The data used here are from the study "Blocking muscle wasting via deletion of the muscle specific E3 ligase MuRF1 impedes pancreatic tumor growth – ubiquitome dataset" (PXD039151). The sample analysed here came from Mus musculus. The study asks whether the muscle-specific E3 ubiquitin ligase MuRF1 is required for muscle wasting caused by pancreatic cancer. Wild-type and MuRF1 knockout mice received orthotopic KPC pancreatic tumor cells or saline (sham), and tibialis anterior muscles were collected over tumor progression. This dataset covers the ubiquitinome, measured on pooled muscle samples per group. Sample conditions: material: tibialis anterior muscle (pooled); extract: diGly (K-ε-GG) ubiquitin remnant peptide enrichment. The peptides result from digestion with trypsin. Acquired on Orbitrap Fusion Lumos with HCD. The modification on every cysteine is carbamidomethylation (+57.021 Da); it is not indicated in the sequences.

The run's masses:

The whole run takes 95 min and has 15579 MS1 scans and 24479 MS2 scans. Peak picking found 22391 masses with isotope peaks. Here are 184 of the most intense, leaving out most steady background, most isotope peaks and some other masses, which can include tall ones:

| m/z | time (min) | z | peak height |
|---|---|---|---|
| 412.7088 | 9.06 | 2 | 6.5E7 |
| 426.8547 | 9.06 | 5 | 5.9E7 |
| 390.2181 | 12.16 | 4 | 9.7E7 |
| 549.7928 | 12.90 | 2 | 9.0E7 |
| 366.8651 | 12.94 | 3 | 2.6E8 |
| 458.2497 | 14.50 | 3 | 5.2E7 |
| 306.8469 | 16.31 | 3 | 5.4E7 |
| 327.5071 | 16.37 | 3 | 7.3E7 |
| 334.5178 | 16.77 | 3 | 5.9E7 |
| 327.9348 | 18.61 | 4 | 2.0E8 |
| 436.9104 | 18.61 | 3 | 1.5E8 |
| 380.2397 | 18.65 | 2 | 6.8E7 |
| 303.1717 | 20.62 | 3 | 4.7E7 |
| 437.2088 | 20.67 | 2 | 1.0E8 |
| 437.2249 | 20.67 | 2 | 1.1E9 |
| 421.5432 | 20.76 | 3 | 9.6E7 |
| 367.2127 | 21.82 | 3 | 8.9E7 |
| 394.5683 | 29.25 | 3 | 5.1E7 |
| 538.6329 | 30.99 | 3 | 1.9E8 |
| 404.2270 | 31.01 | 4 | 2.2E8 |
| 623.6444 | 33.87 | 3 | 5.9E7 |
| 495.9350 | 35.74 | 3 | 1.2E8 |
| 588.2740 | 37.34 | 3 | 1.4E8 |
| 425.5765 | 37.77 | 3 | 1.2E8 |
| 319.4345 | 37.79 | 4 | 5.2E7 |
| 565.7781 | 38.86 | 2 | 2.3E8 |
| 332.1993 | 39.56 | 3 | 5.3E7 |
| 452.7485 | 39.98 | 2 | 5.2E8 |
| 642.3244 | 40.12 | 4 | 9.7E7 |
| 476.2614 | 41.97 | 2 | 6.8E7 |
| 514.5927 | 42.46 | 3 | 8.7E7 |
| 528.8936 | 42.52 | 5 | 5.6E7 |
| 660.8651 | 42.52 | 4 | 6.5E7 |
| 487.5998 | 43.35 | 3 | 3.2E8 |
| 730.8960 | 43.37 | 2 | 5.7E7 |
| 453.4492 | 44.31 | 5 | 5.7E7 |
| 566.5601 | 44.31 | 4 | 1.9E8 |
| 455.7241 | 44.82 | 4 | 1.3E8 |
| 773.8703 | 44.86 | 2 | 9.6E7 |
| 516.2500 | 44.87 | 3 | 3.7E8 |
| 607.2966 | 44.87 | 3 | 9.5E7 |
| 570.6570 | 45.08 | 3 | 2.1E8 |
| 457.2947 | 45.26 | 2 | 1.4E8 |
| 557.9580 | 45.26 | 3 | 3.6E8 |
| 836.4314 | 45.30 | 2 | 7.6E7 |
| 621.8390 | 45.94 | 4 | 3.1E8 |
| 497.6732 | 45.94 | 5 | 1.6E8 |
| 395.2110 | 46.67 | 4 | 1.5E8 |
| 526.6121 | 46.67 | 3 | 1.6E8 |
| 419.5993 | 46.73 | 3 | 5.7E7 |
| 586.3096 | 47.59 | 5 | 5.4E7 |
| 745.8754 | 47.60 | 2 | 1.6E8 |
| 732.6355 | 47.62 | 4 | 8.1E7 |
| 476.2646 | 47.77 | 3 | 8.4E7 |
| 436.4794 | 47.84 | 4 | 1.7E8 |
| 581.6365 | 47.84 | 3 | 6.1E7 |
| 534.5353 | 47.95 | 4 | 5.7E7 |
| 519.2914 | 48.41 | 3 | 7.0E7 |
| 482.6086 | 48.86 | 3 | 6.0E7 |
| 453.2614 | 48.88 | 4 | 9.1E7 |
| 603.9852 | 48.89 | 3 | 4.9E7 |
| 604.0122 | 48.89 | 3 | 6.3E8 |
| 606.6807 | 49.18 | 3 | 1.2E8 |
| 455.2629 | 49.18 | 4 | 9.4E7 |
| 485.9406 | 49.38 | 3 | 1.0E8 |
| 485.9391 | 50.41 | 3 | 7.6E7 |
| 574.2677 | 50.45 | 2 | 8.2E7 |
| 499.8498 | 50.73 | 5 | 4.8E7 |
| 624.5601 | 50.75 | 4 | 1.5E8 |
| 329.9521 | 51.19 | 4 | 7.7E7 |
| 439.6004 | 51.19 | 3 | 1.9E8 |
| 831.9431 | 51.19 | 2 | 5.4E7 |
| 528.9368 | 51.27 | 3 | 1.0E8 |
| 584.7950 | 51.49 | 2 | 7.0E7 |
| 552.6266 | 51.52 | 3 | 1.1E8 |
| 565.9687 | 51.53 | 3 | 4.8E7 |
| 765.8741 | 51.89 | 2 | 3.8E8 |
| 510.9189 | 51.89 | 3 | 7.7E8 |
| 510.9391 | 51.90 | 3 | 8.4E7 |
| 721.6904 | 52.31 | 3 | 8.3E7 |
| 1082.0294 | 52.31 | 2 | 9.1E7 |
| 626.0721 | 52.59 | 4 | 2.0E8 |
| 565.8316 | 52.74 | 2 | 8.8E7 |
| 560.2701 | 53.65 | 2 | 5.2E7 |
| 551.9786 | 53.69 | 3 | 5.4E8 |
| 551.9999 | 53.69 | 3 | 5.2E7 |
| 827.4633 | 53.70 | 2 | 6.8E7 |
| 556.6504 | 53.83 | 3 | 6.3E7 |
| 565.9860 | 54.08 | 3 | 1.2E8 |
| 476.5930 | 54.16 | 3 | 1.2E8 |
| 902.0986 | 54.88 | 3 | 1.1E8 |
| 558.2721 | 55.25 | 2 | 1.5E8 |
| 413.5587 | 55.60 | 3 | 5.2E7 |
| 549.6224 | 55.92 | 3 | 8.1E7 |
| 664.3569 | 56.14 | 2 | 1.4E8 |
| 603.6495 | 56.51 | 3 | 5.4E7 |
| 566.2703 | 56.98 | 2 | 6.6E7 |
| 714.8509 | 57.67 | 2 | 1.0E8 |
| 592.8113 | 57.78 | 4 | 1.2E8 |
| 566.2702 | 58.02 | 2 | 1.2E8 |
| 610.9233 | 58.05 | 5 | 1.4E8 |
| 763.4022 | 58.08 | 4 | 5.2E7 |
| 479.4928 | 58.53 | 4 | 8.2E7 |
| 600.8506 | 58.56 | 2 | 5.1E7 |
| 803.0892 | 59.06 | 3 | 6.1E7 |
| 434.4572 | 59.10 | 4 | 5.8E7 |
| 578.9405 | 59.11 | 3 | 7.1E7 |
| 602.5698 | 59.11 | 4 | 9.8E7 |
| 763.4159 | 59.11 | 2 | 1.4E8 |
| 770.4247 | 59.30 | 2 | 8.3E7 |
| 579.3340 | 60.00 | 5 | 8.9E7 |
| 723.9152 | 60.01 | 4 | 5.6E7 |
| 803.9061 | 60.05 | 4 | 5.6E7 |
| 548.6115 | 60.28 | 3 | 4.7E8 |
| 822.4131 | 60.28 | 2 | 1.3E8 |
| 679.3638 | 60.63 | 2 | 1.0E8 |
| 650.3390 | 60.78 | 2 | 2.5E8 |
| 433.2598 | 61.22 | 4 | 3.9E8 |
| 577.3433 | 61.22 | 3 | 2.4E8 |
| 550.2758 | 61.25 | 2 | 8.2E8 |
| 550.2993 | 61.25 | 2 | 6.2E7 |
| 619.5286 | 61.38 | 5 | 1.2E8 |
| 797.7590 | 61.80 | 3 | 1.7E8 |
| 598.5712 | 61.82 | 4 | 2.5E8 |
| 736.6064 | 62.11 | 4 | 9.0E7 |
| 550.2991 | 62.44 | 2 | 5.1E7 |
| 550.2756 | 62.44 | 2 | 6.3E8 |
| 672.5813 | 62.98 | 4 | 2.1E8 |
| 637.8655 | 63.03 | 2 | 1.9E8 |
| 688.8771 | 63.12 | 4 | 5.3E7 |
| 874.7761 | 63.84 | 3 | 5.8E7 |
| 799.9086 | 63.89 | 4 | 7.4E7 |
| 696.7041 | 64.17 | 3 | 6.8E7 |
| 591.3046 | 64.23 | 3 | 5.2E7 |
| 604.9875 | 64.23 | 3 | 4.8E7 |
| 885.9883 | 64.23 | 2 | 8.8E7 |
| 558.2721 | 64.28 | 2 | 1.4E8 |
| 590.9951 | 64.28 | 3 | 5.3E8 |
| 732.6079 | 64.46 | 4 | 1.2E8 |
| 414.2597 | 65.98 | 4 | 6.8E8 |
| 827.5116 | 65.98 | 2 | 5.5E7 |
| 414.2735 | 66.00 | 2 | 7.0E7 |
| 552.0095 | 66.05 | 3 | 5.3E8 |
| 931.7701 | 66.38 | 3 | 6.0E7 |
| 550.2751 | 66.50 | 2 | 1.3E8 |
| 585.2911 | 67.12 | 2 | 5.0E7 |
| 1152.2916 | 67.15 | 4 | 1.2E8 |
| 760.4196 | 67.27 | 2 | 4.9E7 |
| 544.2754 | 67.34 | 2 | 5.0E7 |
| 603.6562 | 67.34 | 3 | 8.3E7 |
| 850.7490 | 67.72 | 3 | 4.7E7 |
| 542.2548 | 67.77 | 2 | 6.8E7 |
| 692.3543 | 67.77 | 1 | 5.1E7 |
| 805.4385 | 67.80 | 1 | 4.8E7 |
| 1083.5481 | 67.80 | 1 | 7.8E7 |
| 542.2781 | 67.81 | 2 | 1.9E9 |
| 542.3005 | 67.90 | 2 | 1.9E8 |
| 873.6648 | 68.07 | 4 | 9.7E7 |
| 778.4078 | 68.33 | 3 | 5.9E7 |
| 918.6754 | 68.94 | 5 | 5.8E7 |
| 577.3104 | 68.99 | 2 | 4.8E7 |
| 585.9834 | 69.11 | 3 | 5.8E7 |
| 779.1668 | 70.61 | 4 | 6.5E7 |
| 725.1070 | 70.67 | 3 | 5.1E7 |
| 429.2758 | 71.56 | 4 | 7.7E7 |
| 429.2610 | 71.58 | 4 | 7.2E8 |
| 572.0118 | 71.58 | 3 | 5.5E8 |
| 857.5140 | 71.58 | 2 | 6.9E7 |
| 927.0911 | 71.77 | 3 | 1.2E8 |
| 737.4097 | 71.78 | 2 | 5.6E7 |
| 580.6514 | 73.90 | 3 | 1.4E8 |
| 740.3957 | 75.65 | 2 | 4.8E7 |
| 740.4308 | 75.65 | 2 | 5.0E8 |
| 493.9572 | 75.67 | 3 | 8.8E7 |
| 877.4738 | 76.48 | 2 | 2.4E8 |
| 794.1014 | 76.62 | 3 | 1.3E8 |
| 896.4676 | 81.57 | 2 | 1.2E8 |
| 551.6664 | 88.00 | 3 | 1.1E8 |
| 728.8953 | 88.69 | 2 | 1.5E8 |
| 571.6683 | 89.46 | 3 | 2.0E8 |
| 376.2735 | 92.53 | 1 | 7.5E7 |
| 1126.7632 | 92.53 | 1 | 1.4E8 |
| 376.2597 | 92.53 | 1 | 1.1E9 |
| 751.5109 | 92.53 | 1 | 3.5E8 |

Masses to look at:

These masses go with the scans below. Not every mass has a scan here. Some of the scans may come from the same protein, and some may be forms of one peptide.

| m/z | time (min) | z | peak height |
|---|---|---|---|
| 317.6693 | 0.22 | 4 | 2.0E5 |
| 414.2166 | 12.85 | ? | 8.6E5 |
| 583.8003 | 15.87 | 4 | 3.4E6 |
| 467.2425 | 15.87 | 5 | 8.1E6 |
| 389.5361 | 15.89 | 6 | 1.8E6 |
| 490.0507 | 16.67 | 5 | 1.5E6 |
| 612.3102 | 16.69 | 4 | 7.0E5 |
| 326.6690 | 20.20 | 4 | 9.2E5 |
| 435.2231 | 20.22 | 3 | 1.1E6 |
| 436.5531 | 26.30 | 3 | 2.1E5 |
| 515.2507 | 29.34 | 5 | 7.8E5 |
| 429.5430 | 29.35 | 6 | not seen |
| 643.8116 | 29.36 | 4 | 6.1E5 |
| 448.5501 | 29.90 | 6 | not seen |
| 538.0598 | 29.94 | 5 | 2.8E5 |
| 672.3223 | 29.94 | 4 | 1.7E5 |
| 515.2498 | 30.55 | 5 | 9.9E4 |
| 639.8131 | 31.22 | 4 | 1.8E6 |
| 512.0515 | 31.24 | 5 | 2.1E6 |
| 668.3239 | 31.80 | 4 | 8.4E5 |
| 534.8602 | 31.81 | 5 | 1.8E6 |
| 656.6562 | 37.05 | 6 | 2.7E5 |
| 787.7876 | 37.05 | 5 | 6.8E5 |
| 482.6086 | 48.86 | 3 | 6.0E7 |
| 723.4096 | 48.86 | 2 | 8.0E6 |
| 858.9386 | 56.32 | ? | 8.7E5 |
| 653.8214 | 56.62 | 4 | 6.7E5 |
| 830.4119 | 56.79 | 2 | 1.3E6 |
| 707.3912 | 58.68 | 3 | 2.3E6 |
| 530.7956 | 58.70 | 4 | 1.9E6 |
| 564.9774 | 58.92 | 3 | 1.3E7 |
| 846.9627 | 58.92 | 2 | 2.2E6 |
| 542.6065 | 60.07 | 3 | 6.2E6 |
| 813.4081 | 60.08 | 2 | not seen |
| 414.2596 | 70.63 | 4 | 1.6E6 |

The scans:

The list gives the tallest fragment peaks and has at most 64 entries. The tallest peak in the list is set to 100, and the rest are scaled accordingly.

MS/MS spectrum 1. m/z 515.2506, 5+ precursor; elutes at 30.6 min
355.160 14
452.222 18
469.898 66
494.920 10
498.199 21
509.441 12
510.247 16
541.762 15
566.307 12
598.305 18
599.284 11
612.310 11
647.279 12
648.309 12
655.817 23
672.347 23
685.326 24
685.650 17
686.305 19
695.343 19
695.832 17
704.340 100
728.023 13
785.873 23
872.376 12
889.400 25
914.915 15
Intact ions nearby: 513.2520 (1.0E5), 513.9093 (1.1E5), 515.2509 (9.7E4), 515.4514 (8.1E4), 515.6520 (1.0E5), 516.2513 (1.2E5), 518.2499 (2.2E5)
Proposed sequence: LNYKPQEEYPDLSKHNNHM[+15.9949]AK 90%
Fragment ions:
355.160	PQE internal
469.898	y12^3
541.762	y9^2
566.307	y10-CH4SO^2
598.305	y10^2
655.817	y11^2
672.347	y12-CH4SO^2
685.326	y17^3
695.343	y12-H2O^2
695.832	y12-NH3^2
704.340	y12^2
728.023	y18^3
785.873	y13^2
914.915	y15^2

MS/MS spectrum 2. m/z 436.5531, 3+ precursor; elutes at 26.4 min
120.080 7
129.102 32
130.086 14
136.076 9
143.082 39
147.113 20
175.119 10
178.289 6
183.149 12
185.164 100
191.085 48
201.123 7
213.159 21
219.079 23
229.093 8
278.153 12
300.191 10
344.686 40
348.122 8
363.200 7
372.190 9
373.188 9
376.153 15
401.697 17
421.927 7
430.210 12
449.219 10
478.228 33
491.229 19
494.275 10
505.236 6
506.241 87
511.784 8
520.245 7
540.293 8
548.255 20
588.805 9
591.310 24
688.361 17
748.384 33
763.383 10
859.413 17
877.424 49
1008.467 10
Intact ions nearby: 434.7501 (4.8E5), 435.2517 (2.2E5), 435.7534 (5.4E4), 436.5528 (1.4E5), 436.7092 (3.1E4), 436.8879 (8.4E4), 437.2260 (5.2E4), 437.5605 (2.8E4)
Proposed sequence: VISMEK[+114.0429]GGNMK 99%
Fragment ions:
129.102	y1-H2O
130.086	y1-NH3
147.113	y1
185.164	a2
191.085	SM-CO internal
201.123	IS internal
213.159	b2
219.079	SM internal
229.093	GGN internal
278.153	y2
300.191	b3
348.122	SME internal
372.190	EK[+114.0429] internal
430.210	y7-H2O^2
449.219	y4
506.241	y5
548.255	y9^2
748.384	y6
859.413	y7-H2O
877.424	y7
1008.467	y8

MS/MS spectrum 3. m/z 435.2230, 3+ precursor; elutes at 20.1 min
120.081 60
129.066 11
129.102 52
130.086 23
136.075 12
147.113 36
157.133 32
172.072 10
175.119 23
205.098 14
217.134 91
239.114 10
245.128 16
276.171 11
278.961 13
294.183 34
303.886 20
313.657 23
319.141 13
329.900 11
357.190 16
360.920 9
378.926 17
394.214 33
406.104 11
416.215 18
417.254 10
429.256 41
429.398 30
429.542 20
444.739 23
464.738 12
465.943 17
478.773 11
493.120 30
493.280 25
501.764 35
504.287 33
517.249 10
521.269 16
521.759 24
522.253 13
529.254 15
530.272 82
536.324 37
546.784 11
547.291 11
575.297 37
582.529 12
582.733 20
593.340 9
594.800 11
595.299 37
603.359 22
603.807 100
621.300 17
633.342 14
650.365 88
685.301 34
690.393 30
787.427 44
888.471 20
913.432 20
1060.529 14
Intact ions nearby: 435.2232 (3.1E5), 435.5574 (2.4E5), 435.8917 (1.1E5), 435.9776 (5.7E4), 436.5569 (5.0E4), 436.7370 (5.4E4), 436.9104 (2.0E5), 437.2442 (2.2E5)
Proposed sequence: PFGNTHNK[+114.0429]FK 99%
Fragment ions:
120.081	immonium F
129.102	y1-H2O
130.086	y1-NH3
147.113	y1
172.072	GN internal
205.098	FG internal
217.134	a2
239.114	TH internal
245.128	b2
276.171	y2-H2O
294.183	y2
319.141	b6-NH3^2
357.190	NK[+114.0429] internal
394.214	y5^2
429.542	prec-NH3^3
444.739	y6^2
501.764	y7^2
517.249	b5
521.269	y8-H2O^2
521.759	y8-NH3^2
530.272	y8^2
536.324	y3
594.800	y9-H2O^2
595.299	y9-NH3^2
603.807	y9^2
633.342	y4-NH3
650.365	y4
787.427	y5
888.471	y6

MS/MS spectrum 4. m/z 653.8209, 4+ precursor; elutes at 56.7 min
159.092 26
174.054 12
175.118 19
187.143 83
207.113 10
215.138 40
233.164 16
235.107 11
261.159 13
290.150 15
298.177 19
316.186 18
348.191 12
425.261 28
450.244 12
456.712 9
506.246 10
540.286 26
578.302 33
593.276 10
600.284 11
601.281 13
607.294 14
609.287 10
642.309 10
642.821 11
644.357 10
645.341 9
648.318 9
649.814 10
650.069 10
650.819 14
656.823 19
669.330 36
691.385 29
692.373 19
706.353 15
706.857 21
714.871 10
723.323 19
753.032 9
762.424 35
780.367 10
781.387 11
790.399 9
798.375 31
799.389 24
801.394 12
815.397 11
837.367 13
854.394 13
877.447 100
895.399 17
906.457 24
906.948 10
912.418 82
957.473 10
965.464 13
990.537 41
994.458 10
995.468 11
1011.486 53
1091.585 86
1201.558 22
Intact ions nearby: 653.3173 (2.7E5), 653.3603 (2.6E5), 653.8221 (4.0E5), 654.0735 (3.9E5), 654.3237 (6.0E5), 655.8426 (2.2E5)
Proposed sequence: GIWHNDNKSFLVW[+3.9949]VNEEDHLR 90%
Fragment ions:
159.092	immonium W
175.118	y1
348.191	SFL internal
425.261	y3
456.712	y7^2
506.246	y8^2
540.286	y4
600.284	b10^2
601.281	y9^2
642.309	y10-NH3^2
648.318	b11-NH3^2
650.819	y10^2
656.823	b11^2
669.330	y5
706.353	b12^2
706.857	b12^2 iso1
723.323	b6
780.367	y6-H2O
798.375	y6
801.394	b13^2
815.397	y13-H2O^2
837.367	b7
895.399	y7-NH3
912.418	y7
965.464	b8
994.458	y8-NH3
995.468	y8-NH3 iso1
1011.486	y8
1201.558	y9

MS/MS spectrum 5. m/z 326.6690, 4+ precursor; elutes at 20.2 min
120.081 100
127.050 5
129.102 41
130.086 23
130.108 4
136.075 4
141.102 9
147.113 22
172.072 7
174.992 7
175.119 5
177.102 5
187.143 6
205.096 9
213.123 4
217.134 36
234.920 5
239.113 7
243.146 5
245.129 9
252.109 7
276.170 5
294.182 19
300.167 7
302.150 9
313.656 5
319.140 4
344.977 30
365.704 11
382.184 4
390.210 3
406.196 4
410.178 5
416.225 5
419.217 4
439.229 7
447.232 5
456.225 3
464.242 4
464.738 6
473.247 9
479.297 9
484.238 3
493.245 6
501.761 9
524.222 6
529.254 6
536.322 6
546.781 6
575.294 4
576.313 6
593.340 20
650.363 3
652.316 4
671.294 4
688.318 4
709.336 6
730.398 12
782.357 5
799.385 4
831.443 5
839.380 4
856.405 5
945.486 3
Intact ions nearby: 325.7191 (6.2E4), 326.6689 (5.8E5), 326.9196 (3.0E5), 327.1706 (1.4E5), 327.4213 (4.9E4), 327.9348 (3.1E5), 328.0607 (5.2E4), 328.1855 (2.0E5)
Same neutral mass as scan 3, in a different charge state and at about the same time. Recurring here: scan 3's b2, y1, y2, y3, y4 and y7^2.
Proposed sequence: PFGNTHNK[+114.0429]FK 99%
Fragment ions:
120.081	immonium F
129.102	y1-H2O
130.086	y1-NH3
147.113	y1
172.072	GN internal
177.102	FG-CO internal
205.096	FG internal
217.134	a2
239.113	TH internal
245.129	b2
252.109	HN internal
276.170	y2-H2O
294.182	y2
302.150	b3
319.140	b6-NH3^2
410.178	GNTH internal
493.245	y7-NH3^2
501.761	y7^2
536.322	y3
650.363	y4

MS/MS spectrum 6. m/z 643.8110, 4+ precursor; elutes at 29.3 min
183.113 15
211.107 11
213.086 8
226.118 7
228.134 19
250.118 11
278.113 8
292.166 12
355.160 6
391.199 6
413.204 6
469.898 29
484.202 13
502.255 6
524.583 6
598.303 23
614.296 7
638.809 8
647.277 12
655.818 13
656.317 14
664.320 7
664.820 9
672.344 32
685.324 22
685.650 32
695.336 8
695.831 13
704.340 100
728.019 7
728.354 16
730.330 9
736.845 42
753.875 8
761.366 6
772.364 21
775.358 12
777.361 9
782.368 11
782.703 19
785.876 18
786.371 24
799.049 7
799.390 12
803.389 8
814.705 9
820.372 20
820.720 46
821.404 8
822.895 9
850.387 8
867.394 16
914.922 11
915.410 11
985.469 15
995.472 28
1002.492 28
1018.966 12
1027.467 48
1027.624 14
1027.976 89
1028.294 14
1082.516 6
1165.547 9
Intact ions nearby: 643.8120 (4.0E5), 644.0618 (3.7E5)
The same neutral mass as scan 1, in a different charge state. Shared peaks include scan 1's y10^2, y11^2, y12^2, y12^3, y13^2, y15^2, y17^3 and y18^3.
Proposed sequence: LNYKPQEEYPDLSKHNNHM[+15.9949]AK 99%
Fragment ions:
211.107	b2-NH3
213.086	PD internal
226.118	PQ internal
228.134	b2
250.118	NY-CO internal
278.113	NY internal
292.166	YK internal
355.160	PQE internal
391.199	b3
413.204	PDLS internal
469.898	y12^3
484.202	PQEE internal
598.303	y10^2
655.818	y11^2
656.317	y11^2 iso1
672.344	y12-CH4SO^2
685.324	y17^3
695.336	y12-H2O^2
695.831	y12-NH3^2
704.340	y12^2
728.019	y18^3
728.354	y18^3 iso1
730.330	y6
736.845	b12-H2O^2
753.875	y13-CH4SO^2
777.361	y13-NH3^2
782.368	y19^3
782.703	y19^3 iso1
785.876	y13^2
786.371	y13^2 iso1
803.389	y7-CH4SO
820.372	y20^3
850.387	y14^2
867.394	y7
914.922	y15^2
985.469	b8-NH3
995.472	y8
1002.492	b8
1018.966	y17-NH3^2
1027.467	y17^2
1027.976	y17^2 iso1
1082.516	y9
1165.547	b9

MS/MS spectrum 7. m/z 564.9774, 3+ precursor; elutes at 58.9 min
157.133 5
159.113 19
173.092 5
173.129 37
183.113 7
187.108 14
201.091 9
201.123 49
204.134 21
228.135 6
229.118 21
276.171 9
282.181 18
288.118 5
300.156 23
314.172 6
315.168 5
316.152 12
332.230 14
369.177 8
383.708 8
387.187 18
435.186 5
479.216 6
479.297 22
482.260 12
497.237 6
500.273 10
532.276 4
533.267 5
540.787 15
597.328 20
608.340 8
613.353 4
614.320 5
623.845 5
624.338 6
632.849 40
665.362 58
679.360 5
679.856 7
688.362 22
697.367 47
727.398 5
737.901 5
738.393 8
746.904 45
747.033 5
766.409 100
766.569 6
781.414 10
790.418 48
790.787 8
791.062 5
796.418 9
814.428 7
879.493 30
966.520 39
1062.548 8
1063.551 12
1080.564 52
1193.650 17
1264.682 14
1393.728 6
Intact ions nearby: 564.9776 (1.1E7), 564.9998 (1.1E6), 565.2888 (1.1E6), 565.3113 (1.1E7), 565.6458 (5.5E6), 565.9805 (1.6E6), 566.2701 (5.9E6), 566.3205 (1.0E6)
Proposed sequence: LSVEALNSLTGEFKGK 99%
Fragment ions:
173.129	a2
183.113	b2-H2O
187.108	y2-NH3
201.123	b2
204.134	y2
228.135	LN internal
229.118	VE internal
276.171	FK internal
282.181	b3-H2O
288.118	TGE internal
300.156	VEA internal
314.172	EAL internal
315.168	LNS internal
316.152	SVE internal
332.230	y3
383.708	y7^2
387.187	SVEA internal
435.186	TGEF internal
479.297	y4
482.260	b5-H2O
500.273	b5
532.276	y10-NH3^2
540.787	y10^2
597.328	y11^2
608.340	y5
613.353	b6
623.845	y12-H2O^2
624.338	y12-NH3^2
632.849	y12^2
665.362	y6
688.362	y13-H2O^2
697.367	y13^2
727.398	b7
737.901	y14-H2O^2
738.393	y14-NH3^2
746.904	y14^2
766.409	y7
781.414	y15-H2O^2
790.418	y15^2
796.418	b8-H2O
814.428	b8
879.493	y8
966.520	y9
1062.548	y10-H2O
1080.564	y10
1193.650	y11
1264.682	y12
1393.728	y13

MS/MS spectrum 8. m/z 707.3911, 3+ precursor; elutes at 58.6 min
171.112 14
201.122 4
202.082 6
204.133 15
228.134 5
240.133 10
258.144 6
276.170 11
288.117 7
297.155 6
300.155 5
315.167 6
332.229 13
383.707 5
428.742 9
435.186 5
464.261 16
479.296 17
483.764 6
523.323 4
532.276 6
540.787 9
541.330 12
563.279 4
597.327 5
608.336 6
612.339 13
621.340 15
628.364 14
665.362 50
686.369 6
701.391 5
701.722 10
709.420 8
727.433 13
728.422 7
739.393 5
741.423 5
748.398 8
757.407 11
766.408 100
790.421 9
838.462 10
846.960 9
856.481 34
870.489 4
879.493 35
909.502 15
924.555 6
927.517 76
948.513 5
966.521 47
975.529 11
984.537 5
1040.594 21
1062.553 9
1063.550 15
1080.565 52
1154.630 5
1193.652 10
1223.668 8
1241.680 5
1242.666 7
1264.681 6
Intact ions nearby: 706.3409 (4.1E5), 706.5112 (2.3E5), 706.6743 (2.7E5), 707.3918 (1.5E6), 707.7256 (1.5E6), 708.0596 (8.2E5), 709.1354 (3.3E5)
Compared with scan 7, the neutral mass is about 427.24 Da heavier. The peaks in common include that scan's y8, y9, y10, y10^2, y11, y11^2, y12 and y15^2. Moved by the same mass: scan 7's b2 to 628.364 (b6 here), b5 to 927.517 (b9 here), b6 to 1040.594 (b10 here), b7 to 1154.630 (b11 here), b8 to 1241.680 (b12 here).
Proposed sequence: AVEKLSVEALNSLTGEFKGK 99%
Fragment ions:
171.112	b2
201.122	LS internal
202.082	NS internal
204.133	y2
228.134	LN internal
240.133	EK-H2O internal
258.144	EK internal
276.170	FK internal
288.117	TGE internal
297.155	LNS-H2O internal
300.155	b3
315.167	LNS internal
332.229	y3
383.707	y7^2
428.742	b8^2
435.186	TGEF internal
464.261	b9^2
479.296	y4
483.764	y9^2
523.323	b5-H2O
532.276	y10-NH3^2
540.787	y10^2
541.330	b5
597.327	y11^2
608.336	y5
612.339	b12-H2O^2
621.340	b12^2
628.364	b6
665.362	y6
701.391	prec-H2O^3
701.722	prec-NH3^3
709.420	b7-H2O
727.433	b7
748.398	y7-H2O
766.408	y7
790.421	y15^2
838.462	b8-H2O
846.960	y16^2
856.481	b8
879.493	y8
909.502	b9-H2O
927.517	b9
948.513	y9-H2O
966.521	y9
975.529	y18^2
1040.594	b10
1062.553	y10-H2O
1063.550	y10-NH3
1080.565	y10
1154.630	b11
1193.652	y11
1223.668	b12-H2O
1241.680	b12
1264.681	y12

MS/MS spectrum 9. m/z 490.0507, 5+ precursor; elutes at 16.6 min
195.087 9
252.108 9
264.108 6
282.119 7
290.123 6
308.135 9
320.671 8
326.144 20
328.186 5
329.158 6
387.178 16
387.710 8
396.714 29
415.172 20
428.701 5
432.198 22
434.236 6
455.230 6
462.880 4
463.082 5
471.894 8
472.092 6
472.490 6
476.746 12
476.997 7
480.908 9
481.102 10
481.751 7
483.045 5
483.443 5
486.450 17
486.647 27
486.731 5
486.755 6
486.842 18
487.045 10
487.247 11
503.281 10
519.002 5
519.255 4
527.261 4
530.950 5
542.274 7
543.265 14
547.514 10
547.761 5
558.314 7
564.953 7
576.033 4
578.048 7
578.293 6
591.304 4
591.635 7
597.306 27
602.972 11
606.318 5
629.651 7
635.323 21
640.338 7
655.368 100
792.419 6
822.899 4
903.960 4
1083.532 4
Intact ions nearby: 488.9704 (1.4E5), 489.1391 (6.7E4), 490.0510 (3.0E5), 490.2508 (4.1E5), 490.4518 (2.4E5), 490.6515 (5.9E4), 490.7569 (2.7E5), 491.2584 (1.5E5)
Proposed sequence: HGGYKPTDK[+114.0429]HKTDLNHENLK 85% or HGGYKPTDKHK[+114.0429]TDLNHENLK 15%
The doubt is over which residue is modified.
Fragment ions (best match):
195.087	b2
252.108	b3
320.671	y5^2
387.178	a4
415.172	b4
428.701	b8^2
434.236	y7^2
455.230	b11^3
486.450	prec-H2O^5
486.647	prec-NH3^5
503.281	y4
527.261	b13^3
530.950	y12^3
542.274	y9^2
543.265	b5
564.953	b14^3
597.306	y10-H2O^2
602.972	b15^3
606.318	y10^2
635.323	y15^3
640.338	y5
903.960	b15^2
1083.532	y9
Looks chimeric with: STHPHFVR, charge 2, m/z 490.76; its peaks: b3 326.144, y4 558.314, y5 655.368, y6 792.419

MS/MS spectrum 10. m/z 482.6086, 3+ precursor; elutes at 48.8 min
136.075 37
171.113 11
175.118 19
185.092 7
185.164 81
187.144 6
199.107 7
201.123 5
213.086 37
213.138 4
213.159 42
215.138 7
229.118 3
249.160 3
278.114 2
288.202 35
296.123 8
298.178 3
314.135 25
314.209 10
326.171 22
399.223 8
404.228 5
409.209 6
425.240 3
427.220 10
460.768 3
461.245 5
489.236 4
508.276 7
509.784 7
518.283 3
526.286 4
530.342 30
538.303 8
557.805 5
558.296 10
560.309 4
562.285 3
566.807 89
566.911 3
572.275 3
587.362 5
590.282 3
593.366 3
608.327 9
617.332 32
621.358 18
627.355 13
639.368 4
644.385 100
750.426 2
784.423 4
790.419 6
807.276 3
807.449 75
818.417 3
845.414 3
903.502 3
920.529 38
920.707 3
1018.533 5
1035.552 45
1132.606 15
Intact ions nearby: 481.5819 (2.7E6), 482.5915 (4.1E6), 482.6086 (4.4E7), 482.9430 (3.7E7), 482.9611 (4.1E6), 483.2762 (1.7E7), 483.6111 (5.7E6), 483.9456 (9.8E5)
Proposed sequence: VLTPDLYNK[+114.0429]LR 99%
Fragment ions:
136.075	immonium Y
171.113	TP-CO internal
175.118	y1
185.092	PD-CO internal
185.164	a2
187.144	LT-CO internal
199.107	TP internal
201.123	DL-CO internal
213.086	PD internal
213.159	b2
215.138	LT internal
229.118	DL internal
278.114	YN internal
288.202	y2
296.123	TPD-H2O internal
314.135	TPD internal
314.209	b3
326.171	PDL internal
404.228	y5^2
427.220	LTPD internal
460.768	y6^2
489.236	PDLY internal
508.276	b5-H2O
518.283	y7^2
526.286	b5
530.342	y3
557.805	y8-H2O^2
558.296	y8-NH3^2
566.807	y8^2
608.327	y9-H2O^2
617.332	y9^2
621.358	b6-H2O
627.355	y4-NH3
639.368	b6
644.385	y4
784.423	b7-H2O
790.419	y5-NH3
807.449	y5
845.414	PDLYNK[+114.0429] internal
903.502	y6-NH3
920.529	y6
1018.533	y7-NH3
1035.552	y7
1132.606	y8

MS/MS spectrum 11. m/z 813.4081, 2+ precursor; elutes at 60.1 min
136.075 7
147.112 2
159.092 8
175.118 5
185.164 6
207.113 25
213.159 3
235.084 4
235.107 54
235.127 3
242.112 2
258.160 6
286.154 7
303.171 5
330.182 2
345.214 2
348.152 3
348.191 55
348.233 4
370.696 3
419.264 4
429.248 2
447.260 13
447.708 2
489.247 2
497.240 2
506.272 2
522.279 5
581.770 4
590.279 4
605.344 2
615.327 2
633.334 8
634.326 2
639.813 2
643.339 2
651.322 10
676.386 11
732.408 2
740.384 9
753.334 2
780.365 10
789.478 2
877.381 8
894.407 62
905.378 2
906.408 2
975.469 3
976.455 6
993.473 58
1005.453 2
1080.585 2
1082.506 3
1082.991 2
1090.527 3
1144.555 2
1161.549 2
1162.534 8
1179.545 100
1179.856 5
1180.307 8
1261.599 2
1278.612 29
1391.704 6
Proposed sequence: SFLVWVNEED[-18.0106]HLR 85%
Fragment ions:
159.092	immonium W
175.118	y1
185.164	LV-CO internal
207.113	a2
213.159	LV internal
235.084	D[-18.0106]H internal
235.107	b2
258.160	VW-CO internal
286.154	VW internal
330.182	b3-H2O
348.191	b3
419.264	a4
429.248	b4-H2O
447.260	b4
447.708	y7^2
497.240	y8^2
522.279	y4
581.770	y9-NH3^2
590.279	y9^2
605.344	a5
615.327	b5-H2O
633.334	b5
639.813	y10^2
651.322	y5
732.408	b6
780.365	y6
877.381	y7-NH3
894.407	y7
975.469	y8-H2O
976.455	y8-NH3
993.473	y8
1161.549	y9-H2O
1162.534	y9-NH3
1179.545	y9
1261.599	y10-NH3
1278.612	y10
1391.704	y11

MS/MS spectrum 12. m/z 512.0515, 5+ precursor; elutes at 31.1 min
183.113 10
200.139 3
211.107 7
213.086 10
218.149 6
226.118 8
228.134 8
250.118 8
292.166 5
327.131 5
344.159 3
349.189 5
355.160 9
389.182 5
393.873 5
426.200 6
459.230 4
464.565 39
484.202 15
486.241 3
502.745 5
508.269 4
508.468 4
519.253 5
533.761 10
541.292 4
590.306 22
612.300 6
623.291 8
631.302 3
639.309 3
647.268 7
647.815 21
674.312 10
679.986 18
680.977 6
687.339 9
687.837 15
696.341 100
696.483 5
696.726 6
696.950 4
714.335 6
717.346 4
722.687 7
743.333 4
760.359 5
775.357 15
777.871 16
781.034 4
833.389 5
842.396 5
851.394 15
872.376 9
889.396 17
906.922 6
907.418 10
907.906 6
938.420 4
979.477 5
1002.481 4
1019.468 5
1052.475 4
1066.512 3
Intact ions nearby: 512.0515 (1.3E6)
Relative to scan 6, this peptide measures about 15.99 Da lighter. Shared peaks include scan 6's b2 and b8. Moved by the same mass, divided by the ion's charge: scan 6's y6 to 714.335, y7 to 851.394, y8 to 979.477, y9 to 1066.512, y10^2 to 590.306.
Proposed sequence: LNYKPQEEYPDLSKHNNHMAK 99%
Fragment ions:
200.139	a2
211.107	b2-NH3
213.086	PD internal
218.149	y2
226.118	PQ internal
228.134	b2
292.166	YK internal
349.189	y3
355.160	PQE internal
393.873	y10^3
426.200	y7^2
464.565	y12^3
484.202	PQEE internal
486.241	y4
533.761	y9^2
541.292	PDLSK internal
590.306	y10^2
623.291	b10-NH3^2
639.309	y11-NH3^2
647.268	PQEEY internal
647.815	y11^2
679.986	y17^3
687.339	y12-H2O^2
687.837	y12-NH3^2
696.341	y12^2
714.335	y6
722.687	y18^3
777.871	y13^2
833.389	y14-H2O^2
842.396	y14^2
851.394	y7
906.922	y15^2
907.418	y15^2 iso1
979.477	y8
1002.481	b8
1019.468	y17^2
1066.512	y9

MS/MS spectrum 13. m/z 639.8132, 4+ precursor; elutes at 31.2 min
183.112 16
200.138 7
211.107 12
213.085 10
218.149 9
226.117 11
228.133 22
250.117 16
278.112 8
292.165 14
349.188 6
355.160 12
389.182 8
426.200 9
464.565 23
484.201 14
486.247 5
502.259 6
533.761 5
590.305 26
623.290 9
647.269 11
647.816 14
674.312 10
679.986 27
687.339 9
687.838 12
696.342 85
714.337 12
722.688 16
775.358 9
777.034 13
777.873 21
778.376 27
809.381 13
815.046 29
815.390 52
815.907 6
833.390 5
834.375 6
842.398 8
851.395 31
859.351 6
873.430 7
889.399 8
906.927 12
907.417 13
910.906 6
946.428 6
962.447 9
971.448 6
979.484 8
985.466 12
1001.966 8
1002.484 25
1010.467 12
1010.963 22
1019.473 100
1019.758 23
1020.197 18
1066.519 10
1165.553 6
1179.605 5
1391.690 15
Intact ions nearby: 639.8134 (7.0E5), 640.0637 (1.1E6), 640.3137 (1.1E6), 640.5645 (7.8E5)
The same neutral mass as scan 12, at another charge and at about the same time. Shared peaks include that scan's y12^2, y12^3, y13^2, y14^2, y15^2, y17^2, y17^3 and y18^3.
Proposed sequence: LNYKPQEEYPDLSKHNNHMAK 99%
Fragment ions:
200.138	a2
211.107	b2-NH3
213.085	PD internal
218.149	y2
226.117	PQ internal
228.133	b2
250.117	NY-CO internal
278.112	NY internal
292.165	YK internal
349.188	y3
355.160	PQE internal
426.200	y7^2
464.565	y12^3
484.201	PQEE internal
486.247	y4
502.259	b4-NH3
533.761	y9^2
590.305	y10^2
623.290	b10-NH3^2
647.269	PQEEY internal
647.816	y11^2
679.986	y17^3
687.339	y12-H2O^2
687.838	y12-NH3^2
696.342	y12^2
714.337	y6
722.688	y18^3
777.034	y19^3
777.873	y13^2
778.376	y13^2 iso1
815.046	y20^3
833.390	y14-H2O^2
834.375	y7-NH3
842.398	y14^2
851.395	y7
873.430	b7
906.927	y15^2
962.447	y8-NH3
979.484	y8
985.466	b8-NH3
1002.484	b8
1010.467	y17-H2O^2
1010.963	y17-NH3^2
1019.473	y17^2
1066.519	y9
1165.553	b9
1179.605	y10
1391.690	y12

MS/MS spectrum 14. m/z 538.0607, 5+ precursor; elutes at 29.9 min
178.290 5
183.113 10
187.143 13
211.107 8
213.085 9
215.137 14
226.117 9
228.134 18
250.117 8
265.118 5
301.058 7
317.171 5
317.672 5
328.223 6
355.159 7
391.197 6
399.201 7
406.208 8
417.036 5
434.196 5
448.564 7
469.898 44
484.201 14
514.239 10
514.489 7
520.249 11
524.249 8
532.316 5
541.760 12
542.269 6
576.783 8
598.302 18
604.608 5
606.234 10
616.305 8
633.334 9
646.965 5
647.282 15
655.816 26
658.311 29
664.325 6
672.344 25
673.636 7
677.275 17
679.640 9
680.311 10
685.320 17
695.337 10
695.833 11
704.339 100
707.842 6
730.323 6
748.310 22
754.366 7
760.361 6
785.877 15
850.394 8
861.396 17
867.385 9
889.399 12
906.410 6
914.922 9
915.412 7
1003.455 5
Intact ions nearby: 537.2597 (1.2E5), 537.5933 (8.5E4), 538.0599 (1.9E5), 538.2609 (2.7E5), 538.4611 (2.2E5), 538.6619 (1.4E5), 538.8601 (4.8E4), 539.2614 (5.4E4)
Against scan 1, this peptide measures about 114.05 Da heavier. Shared peaks include that scan's y9^2, y10^2, y11^2, y12^2, y12^3, y13^2, y15^2 and y17^3.
Proposed sequence: LNYK[+114.0429]PQEEYPDLSKHNNHM[+15.9949]AK 99%
Fragment ions:
211.107	b2-NH3
213.085	PD internal
226.117	PQ internal
228.134	b2
317.171	b4^2
355.159	PQE internal
391.197	b3
399.201	y10^3
406.208	YK[+114.0429] internal
434.196	y7^2
469.898	y12^3
484.201	PQEE internal
520.249	NYK[+114.0429] internal
524.249	y13^3
541.760	y9^2
598.302	y10^2
616.305	b4-NH3
633.334	b4
655.816	y11^2
672.344	y12-CH4SO^2
680.311	b10-NH3^2
685.320	y17^3
695.337	y12-H2O^2
695.833	y12-NH3^2
704.339	y12^2
730.323	y6
785.877	y13^2
850.394	y14^2
867.385	y7
906.410	y15-NH3^2
914.922	y15^2

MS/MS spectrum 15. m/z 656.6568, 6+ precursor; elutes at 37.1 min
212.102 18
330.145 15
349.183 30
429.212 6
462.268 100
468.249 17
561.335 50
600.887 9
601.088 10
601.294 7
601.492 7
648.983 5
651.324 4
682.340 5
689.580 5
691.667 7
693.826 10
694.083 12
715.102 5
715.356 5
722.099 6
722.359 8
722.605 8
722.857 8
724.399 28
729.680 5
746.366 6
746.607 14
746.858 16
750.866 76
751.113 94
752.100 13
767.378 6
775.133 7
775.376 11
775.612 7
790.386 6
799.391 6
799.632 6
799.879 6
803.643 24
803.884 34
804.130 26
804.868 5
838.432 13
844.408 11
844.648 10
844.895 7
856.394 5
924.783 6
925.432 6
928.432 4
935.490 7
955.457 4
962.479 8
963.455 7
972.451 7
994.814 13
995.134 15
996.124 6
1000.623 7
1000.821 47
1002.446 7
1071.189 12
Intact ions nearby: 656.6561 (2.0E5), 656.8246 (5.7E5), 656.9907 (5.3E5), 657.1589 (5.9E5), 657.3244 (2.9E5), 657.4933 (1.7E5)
Proposed sequence: HGGYKPTDKHK[+114.0429]TDLNHENLKGGDDLDPNYVLSSR 50% or HGGYKPTDK[+114.0429]HKTDLNHENLKGGDDLDPNYVLSSR 30% or HGGYKPTDKHKTDLNHENLK[+114.0429]GGDDLDPNYVLSSR 5%
The doubt is over which residue is modified.
Fragment ions (best match):
349.183	y3
462.268	y4
468.249	y8^2
561.335	y5
682.340	b11^2
691.667	b17^3
724.399	y6
729.680	b18^3
767.378	b19^3
790.386	b13^2
838.432	y7
856.394	b8
924.783	b24^3
935.490	y8
962.479	b25^3
963.455	b16-H2O^2
1000.821	b26^3
1071.189	b28^3

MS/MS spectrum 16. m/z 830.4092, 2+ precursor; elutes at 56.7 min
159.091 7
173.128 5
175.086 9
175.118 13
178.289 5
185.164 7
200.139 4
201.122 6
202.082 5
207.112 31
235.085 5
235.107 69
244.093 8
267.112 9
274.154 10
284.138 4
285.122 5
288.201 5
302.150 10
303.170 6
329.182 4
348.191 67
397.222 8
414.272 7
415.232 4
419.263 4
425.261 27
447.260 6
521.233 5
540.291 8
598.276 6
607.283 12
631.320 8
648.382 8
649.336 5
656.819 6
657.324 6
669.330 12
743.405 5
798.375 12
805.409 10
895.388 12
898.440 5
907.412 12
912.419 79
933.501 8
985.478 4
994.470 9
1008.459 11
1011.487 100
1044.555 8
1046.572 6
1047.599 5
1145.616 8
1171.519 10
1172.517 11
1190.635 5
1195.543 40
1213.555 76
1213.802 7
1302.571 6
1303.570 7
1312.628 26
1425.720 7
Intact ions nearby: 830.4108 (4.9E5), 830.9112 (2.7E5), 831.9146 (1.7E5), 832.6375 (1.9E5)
Relative to scan 11, this peptide measures about 34.00 Da heavier. Shared peaks include that scan's b2, b3, b4 and y1. Moved by the same mass, divided by the ion's charge: that scan's y9 to 1213.555, y9^2 to 607.283, y10 to 1312.628, y10^2 to 656.819, y11 to 1425.720.
Proposed sequence: SFLVW[+15.9949]VNEEDHLR 90%
Fragment ions:
159.091	immonium W
175.118	y1
207.112	a2
235.107	b2
244.093	NE internal
274.154	VW[+15.9949]-CO internal
288.201	y2
302.150	VW[+15.9949] internal
348.191	b3
415.232	LVW[+15.9949] internal
419.263	a4
425.261	y3
447.260	b4
540.291	y4
598.276	y9-H2O^2
607.283	y9^2
631.320	b5-H2O
649.336	b5
656.819	y10^2
657.324	y10^2 iso1
669.330	y5
798.375	y6
895.388	y7-NH3
912.419	y7
994.470	y8-NH3
1011.487	y8
1195.543	y9-H2O
1213.555	y9
1312.628	y10
1425.720	y11

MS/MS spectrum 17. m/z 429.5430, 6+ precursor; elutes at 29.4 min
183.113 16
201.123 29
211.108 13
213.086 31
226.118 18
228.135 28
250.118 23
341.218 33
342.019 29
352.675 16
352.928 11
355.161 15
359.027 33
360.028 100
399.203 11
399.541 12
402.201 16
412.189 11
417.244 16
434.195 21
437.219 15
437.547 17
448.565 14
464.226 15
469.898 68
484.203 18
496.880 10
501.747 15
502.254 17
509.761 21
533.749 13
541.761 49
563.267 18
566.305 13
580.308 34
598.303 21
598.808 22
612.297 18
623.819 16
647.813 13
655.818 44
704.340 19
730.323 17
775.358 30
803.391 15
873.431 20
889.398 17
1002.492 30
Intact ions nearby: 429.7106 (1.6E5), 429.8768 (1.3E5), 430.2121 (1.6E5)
The same neutral mass as scan 6, in a different charge state and at about the same time. The peaks in common include scan 6's b2, b8, y6, y10^2, y11^2, y12^2 and y12^3.
Proposed sequence: LNYKPQEEYPDLSKHNNHM[+15.9949]AK 90%
Fragment ions:
201.123	y2-NH3
211.108	b2-NH3
228.135	b2
355.161	PQE internal
399.203	y10^3
402.201	y7-CH4SO^2
434.195	y7^2
437.219	b7^2
437.547	y11^3
469.898	y12^3
484.203	PQEE internal
501.747	b8^2
509.761	y9-CH4SO^2
541.761	y9^2
566.305	y10-CH4SO^2
598.303	y10^2
598.808	y10^2 iso1
623.819	y11-CH4SO^2
655.818	y11^2
704.340	y12^2
730.323	y6
803.391	y7-CH4SO
873.431	b7
1002.492	b8

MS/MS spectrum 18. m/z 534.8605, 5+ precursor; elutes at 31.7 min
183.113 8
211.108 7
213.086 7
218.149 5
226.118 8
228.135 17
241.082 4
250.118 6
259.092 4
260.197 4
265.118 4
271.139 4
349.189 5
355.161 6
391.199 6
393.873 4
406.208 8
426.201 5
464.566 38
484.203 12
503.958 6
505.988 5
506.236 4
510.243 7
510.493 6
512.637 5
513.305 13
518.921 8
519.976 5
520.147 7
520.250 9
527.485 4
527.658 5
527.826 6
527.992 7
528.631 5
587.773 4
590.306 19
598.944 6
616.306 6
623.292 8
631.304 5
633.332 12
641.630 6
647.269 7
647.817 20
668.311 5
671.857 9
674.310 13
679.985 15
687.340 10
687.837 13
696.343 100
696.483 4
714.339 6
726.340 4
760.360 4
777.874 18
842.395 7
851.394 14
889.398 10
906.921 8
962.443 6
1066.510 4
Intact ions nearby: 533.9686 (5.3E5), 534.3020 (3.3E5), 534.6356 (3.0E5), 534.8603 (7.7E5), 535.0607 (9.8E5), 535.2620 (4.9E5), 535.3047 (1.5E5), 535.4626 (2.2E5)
Against scan 14, this peptide measures about 16.00 Da lighter. Shared peaks include scan 14's b2, b3 and b4. Shifted by that mass, divided by the ion's charge: scan 14's y6 to 714.339, y7 to 851.394, y7^2 to 426.201, y10^2 to 590.306, y10^3 to 393.873.
Proposed sequence: LNYK[+114.0429]PQEEYPDLSKHNNHMAK 99%
Fragment ions:
211.108	b2-NH3
213.086	PD internal
218.149	y2
226.118	PQ internal
228.135	b2
241.082	EE-H2O internal
259.092	EE internal
349.189	y3
355.161	PQE internal
391.199	b3
393.873	y10^3
406.208	YK[+114.0429] internal
426.201	y7^2
464.566	y12^3
484.203	PQEE internal
518.921	y13^3
520.250	NYK[+114.0429] internal
590.306	y10^2
616.306	b4-NH3
631.304	b9-H2O^2
633.332	b4
647.269	PQEEY internal
647.817	y11^2
679.985	y17^3
687.340	y12-H2O^2
687.837	y12-NH3^2
696.343	y12^2
714.339	y6
777.874	y13^2
842.395	y14^2
851.394	y7
906.921	y15^2
962.443	y16-NH3^2
1066.510	y9

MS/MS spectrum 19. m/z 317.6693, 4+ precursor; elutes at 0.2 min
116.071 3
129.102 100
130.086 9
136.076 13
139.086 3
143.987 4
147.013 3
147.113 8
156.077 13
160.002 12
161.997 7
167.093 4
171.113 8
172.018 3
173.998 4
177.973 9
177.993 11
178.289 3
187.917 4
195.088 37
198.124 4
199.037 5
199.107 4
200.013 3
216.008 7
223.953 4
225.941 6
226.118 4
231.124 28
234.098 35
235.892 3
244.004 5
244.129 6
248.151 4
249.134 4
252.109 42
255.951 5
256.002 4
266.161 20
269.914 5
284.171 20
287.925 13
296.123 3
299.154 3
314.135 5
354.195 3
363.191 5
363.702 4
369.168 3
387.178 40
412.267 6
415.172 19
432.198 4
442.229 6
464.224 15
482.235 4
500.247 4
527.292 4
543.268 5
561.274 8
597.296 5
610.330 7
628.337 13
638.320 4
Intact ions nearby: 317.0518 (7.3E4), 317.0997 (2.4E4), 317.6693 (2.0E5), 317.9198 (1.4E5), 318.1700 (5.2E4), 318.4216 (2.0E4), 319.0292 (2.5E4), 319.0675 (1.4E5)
Against scan 9, the neutral mass is about 1178.57 Da lighter. Shared peaks include scan 9's b2, b3, b4 and b5.
Proposed sequence: HGGYKPTDKHK 99%
Fragment ions:
129.102	y1-H2O
130.086	y1-NH3
136.076	immonium Y
147.113	y1
167.093	a2
195.088	b2
198.124	y3-NH3^2
234.098	b3-H2O
252.109	b3
266.161	y2-H2O
284.171	y2
296.123	PTD-H2O internal
314.135	PTD internal
354.195	y6-H2O^2
387.178	a4
412.267	y3
415.172	b4
442.229	KPTD internal
482.235	TDKH internal
527.292	y4
543.268	b5
561.274	b10^2
610.330	y5-H2O
628.337	y5

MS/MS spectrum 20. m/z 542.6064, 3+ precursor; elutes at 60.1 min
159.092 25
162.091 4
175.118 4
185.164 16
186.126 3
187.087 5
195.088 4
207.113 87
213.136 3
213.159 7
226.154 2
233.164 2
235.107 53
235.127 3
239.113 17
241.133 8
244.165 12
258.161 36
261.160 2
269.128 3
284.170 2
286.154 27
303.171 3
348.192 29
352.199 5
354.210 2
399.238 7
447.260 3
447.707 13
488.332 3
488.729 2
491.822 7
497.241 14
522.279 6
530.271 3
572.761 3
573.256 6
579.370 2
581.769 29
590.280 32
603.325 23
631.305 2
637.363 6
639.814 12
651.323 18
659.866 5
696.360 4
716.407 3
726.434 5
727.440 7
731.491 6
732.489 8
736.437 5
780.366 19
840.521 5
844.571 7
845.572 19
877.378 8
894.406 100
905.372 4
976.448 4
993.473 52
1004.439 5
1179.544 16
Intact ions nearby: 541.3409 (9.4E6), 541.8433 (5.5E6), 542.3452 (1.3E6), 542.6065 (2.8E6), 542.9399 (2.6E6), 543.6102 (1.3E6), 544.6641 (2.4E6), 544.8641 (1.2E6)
The same neutral mass as scan 11, at another charge and at about the same time. The peaks in common include that scan's y6, y7, y7^2, y8, y8^2, y9, y9^2 and y10^2.
Proposed sequence: SFLVWVNEED[-18.0106]HLR 85%
Fragment ions:
159.092	immonium W
175.118	y1
185.164	LV-CO internal
207.113	a2
213.136	y3^2
213.159	LV internal
233.164	FL-CO internal
235.107	b2
258.161	VW-CO internal
261.160	FL internal
286.154	VW internal
348.192	b3
399.238	LVW internal
447.260	b4
447.707	y7^2
488.729	y8-NH3^2
497.241	y8^2
522.279	y4
581.769	y9-NH3^2
590.280	y9^2
631.305	y10-NH3^2
639.814	y10^2
651.323	y5
696.360	y11^2
780.366	y6
877.378	y7-NH3
894.406	y7
976.448	y8-NH3
993.473	y8
1179.544	y9

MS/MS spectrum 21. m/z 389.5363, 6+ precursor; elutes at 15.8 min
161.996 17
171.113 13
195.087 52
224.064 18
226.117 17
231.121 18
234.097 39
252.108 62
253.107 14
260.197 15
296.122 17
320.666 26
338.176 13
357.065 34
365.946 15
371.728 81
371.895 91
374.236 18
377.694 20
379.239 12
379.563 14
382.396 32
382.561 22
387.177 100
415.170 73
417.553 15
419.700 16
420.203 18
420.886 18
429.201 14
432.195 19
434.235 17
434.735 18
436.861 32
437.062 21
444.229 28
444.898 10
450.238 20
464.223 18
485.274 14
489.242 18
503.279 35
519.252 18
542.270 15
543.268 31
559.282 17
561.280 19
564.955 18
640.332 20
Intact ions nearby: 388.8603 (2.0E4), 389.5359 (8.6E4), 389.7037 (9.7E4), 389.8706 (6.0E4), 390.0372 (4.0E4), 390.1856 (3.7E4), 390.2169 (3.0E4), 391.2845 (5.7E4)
Compared with scan 9, the neutral mass is about 114.04 Da lighter. Shared peaks include scan 9's b2, b3, b4, b5, y4, y7^2 and y9^2. Shifted by that mass, divided by the ion's charge: that scan's b13^3 to 489.242, b15^3 to 564.955.
Proposed sequence: HGGYKPTDKHKTDLNHENLK 99%
Fragment ions:
195.087	b2
234.097	b3-H2O
252.108	b3
260.197	y2
320.666	b6^2
374.236	y3
377.694	y6^2
387.177	a4
415.170	b4
419.700	b8-H2O^2
434.235	y7^2
434.735	y7^2 iso1
450.238	y11^3
485.274	y4-H2O
489.242	b13^3
503.279	y4
542.270	y9^2
543.268	b5
561.280	b10^2
564.955	b15^3
640.332	b6

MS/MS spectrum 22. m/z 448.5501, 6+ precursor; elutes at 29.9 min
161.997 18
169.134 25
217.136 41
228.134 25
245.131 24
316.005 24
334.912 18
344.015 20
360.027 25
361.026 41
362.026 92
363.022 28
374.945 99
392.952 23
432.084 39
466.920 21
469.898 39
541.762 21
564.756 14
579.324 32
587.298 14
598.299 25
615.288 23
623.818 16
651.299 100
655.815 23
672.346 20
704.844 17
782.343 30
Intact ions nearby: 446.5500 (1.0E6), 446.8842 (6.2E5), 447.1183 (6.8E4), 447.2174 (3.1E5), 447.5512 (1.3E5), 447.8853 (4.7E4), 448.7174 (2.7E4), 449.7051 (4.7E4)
The same neutral mass as scan 14, at another charge and at about the same time. The peaks in common include that scan's b2, y9^2, y10^2, y11^2 and y12^3.
Proposed sequence: LNYK[+114.0429]PQEEYPDLSKHNNHM[+15.9949]AK 90%
Fragment ions:
228.134	b2
469.898	y12^3
541.762	y9^2
598.299	y10^2
623.818	y11-CH4SO^2
655.815	y11^2

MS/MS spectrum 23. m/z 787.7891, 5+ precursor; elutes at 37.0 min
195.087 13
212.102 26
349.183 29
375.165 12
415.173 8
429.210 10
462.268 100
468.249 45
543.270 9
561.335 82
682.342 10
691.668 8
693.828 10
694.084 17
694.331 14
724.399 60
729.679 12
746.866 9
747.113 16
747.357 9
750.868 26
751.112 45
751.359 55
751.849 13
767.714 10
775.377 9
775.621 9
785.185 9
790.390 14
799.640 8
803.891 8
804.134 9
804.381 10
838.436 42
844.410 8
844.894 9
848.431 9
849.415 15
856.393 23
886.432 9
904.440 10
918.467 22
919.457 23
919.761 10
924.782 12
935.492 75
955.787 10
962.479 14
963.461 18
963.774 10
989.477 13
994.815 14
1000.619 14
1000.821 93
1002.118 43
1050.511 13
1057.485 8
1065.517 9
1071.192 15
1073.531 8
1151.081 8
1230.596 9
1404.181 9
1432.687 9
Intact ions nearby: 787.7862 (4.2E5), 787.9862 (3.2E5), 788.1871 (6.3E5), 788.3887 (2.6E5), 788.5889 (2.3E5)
Against scan 9, this peptide measures about 1488.69 Da heavier. Recurring here: scan 9's b2, b4 and b5.
Proposed sequence: HGGYKPTDKHK[+114.0429]TDLNHENLKGGDDLDPNYVLSSR 55% or HGGYKPTDK[+114.0429]HKTDLNHENLKGGDDLDPNYVLSSR 40%
The doubt is over which residue is modified.
Fragment ions (best match):
195.087	b2
212.102	PN internal
349.183	y3
375.165	PNY internal
415.173	b4
462.268	y4
468.249	y8^2
543.270	b5
561.335	y5
682.342	b11^2
691.668	b17^3
724.399	y6
729.679	b18^3
790.390	b13^2
838.436	y7
856.393	b8
886.432	b23^3
918.467	y8-NH3
924.782	b24^3
935.492	y8
962.479	b25^3
963.461	b16-H2O^2
1000.821	b26^3
1050.511	y9
1065.517	y27^3
1071.192	b28^3
1432.687	y13-H2O

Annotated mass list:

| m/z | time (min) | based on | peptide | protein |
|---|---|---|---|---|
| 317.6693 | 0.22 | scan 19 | HGGYKPTDKHK | Ckm |
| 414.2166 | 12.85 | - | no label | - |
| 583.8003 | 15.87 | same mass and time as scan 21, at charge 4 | HGGYKPTDKHKTDLNHENLK | Ckm |
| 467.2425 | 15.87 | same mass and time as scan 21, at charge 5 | HGGYKPTDKHKTDLNHENLK | Ckm |
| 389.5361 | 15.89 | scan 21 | HGGYKPTDKHKTDLNHENLK | Ckm |
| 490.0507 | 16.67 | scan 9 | HGGYKPTDK[+114.0429]HKTDLNHENLK (site uncertain) | Ckm |
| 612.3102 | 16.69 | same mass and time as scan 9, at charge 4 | HGGYKPTDK[+114.0429]HKTDLNHENLK (site uncertain) | Ckm |
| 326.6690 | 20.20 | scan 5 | PFGNTHNK[+114.0429]FK | Ckm |
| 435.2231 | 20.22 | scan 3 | PFGNTHNK[+114.0429]FK | Ckm |
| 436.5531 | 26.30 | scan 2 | VISMEK[+114.0429]GGNMK | Ckm (or a close relative) |
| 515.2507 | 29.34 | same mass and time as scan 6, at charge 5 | LNYKPQEEYPDLSKHNNHM[+15.9949]AK | Ckm |
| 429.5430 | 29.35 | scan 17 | LNYKPQEEYPDLSKHNNHM[+15.9949]AK | Ckm |
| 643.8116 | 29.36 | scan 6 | LNYKPQEEYPDLSKHNNHM[+15.9949]AK | Ckm |
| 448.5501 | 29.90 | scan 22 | LNYK[+114.0429]PQEEYPDLSKHNNHM[+15.9949]AK | Ckm |
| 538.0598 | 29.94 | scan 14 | LNYK[+114.0429]PQEEYPDLSKHNNHM[+15.9949]AK | Ckm |
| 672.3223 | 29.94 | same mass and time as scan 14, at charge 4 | LNYK[+114.0429]PQEEYPDLSKHNNHM[+15.9949]AK | Ckm |
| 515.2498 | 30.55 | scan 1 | LNYKPQEEYPDLSKHNNHM[+15.9949]AK | Ckm |
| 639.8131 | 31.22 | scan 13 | LNYKPQEEYPDLSKHNNHMAK | Ckm |
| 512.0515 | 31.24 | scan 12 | LNYKPQEEYPDLSKHNNHMAK | Ckm |
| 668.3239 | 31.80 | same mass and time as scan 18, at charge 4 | LNYK[+114.0429]PQEEYPDLSKHNNHMAK | Ckm |
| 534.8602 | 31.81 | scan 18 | LNYK[+114.0429]PQEEYPDLSKHNNHMAK | Ckm |
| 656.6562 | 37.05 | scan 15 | HGGYKPTDKHK[+114.0429]TDLNHENLKGGDDLDPNYVLSSR (site uncertain) | Ckm |
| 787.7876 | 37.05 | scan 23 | HGGYKPTDKHK[+114.0429]TDLNHENLKGGDDLDPNYVLSSR (site uncertain) | Ckm |
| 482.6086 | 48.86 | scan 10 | VLTPDLYNK[+114.0429]LR | Ckm |
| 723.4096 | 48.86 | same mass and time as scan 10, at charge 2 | VLTPDLYNK[+114.0429]LR | Ckm |
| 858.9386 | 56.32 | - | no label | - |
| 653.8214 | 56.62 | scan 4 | GIWHNDNKSFLVW[+3.9949]VNEEDHLR | Ckm |
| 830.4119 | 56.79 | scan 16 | SFLVW[+15.9949]VNEEDHLR | Ckm |
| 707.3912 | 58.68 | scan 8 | AVEKLSVEALNSLTGEFKGK | Ckm |
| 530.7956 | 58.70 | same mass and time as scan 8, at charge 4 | AVEKLSVEALNSLTGEFKGK | Ckm |
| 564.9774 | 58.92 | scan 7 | LSVEALNSLTGEFKGK | Ckm |
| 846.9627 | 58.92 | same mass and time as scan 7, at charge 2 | LSVEALNSLTGEFKGK | Ckm |
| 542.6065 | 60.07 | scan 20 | SFLVWVNEED[-18.0106]HLR | Ckm |
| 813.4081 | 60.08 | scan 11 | SFLVWVNEED[-18.0106]HLR | Ckm |
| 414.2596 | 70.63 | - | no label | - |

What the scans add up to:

- Scans 1, 2, 3, 4, 5, 6, 7, 8, 9, 10, 11, 12, 13, 14, 15, 16, 17, 18, 19, 20, 21, 22 and 23: 11 peptides of Creatine kinase M-type (Ckm, P07310). These scans cover residues 2-43, 97-130, 153-172 and 216-247 of its 381 residues. 1 of the peptides could also come from a close relative.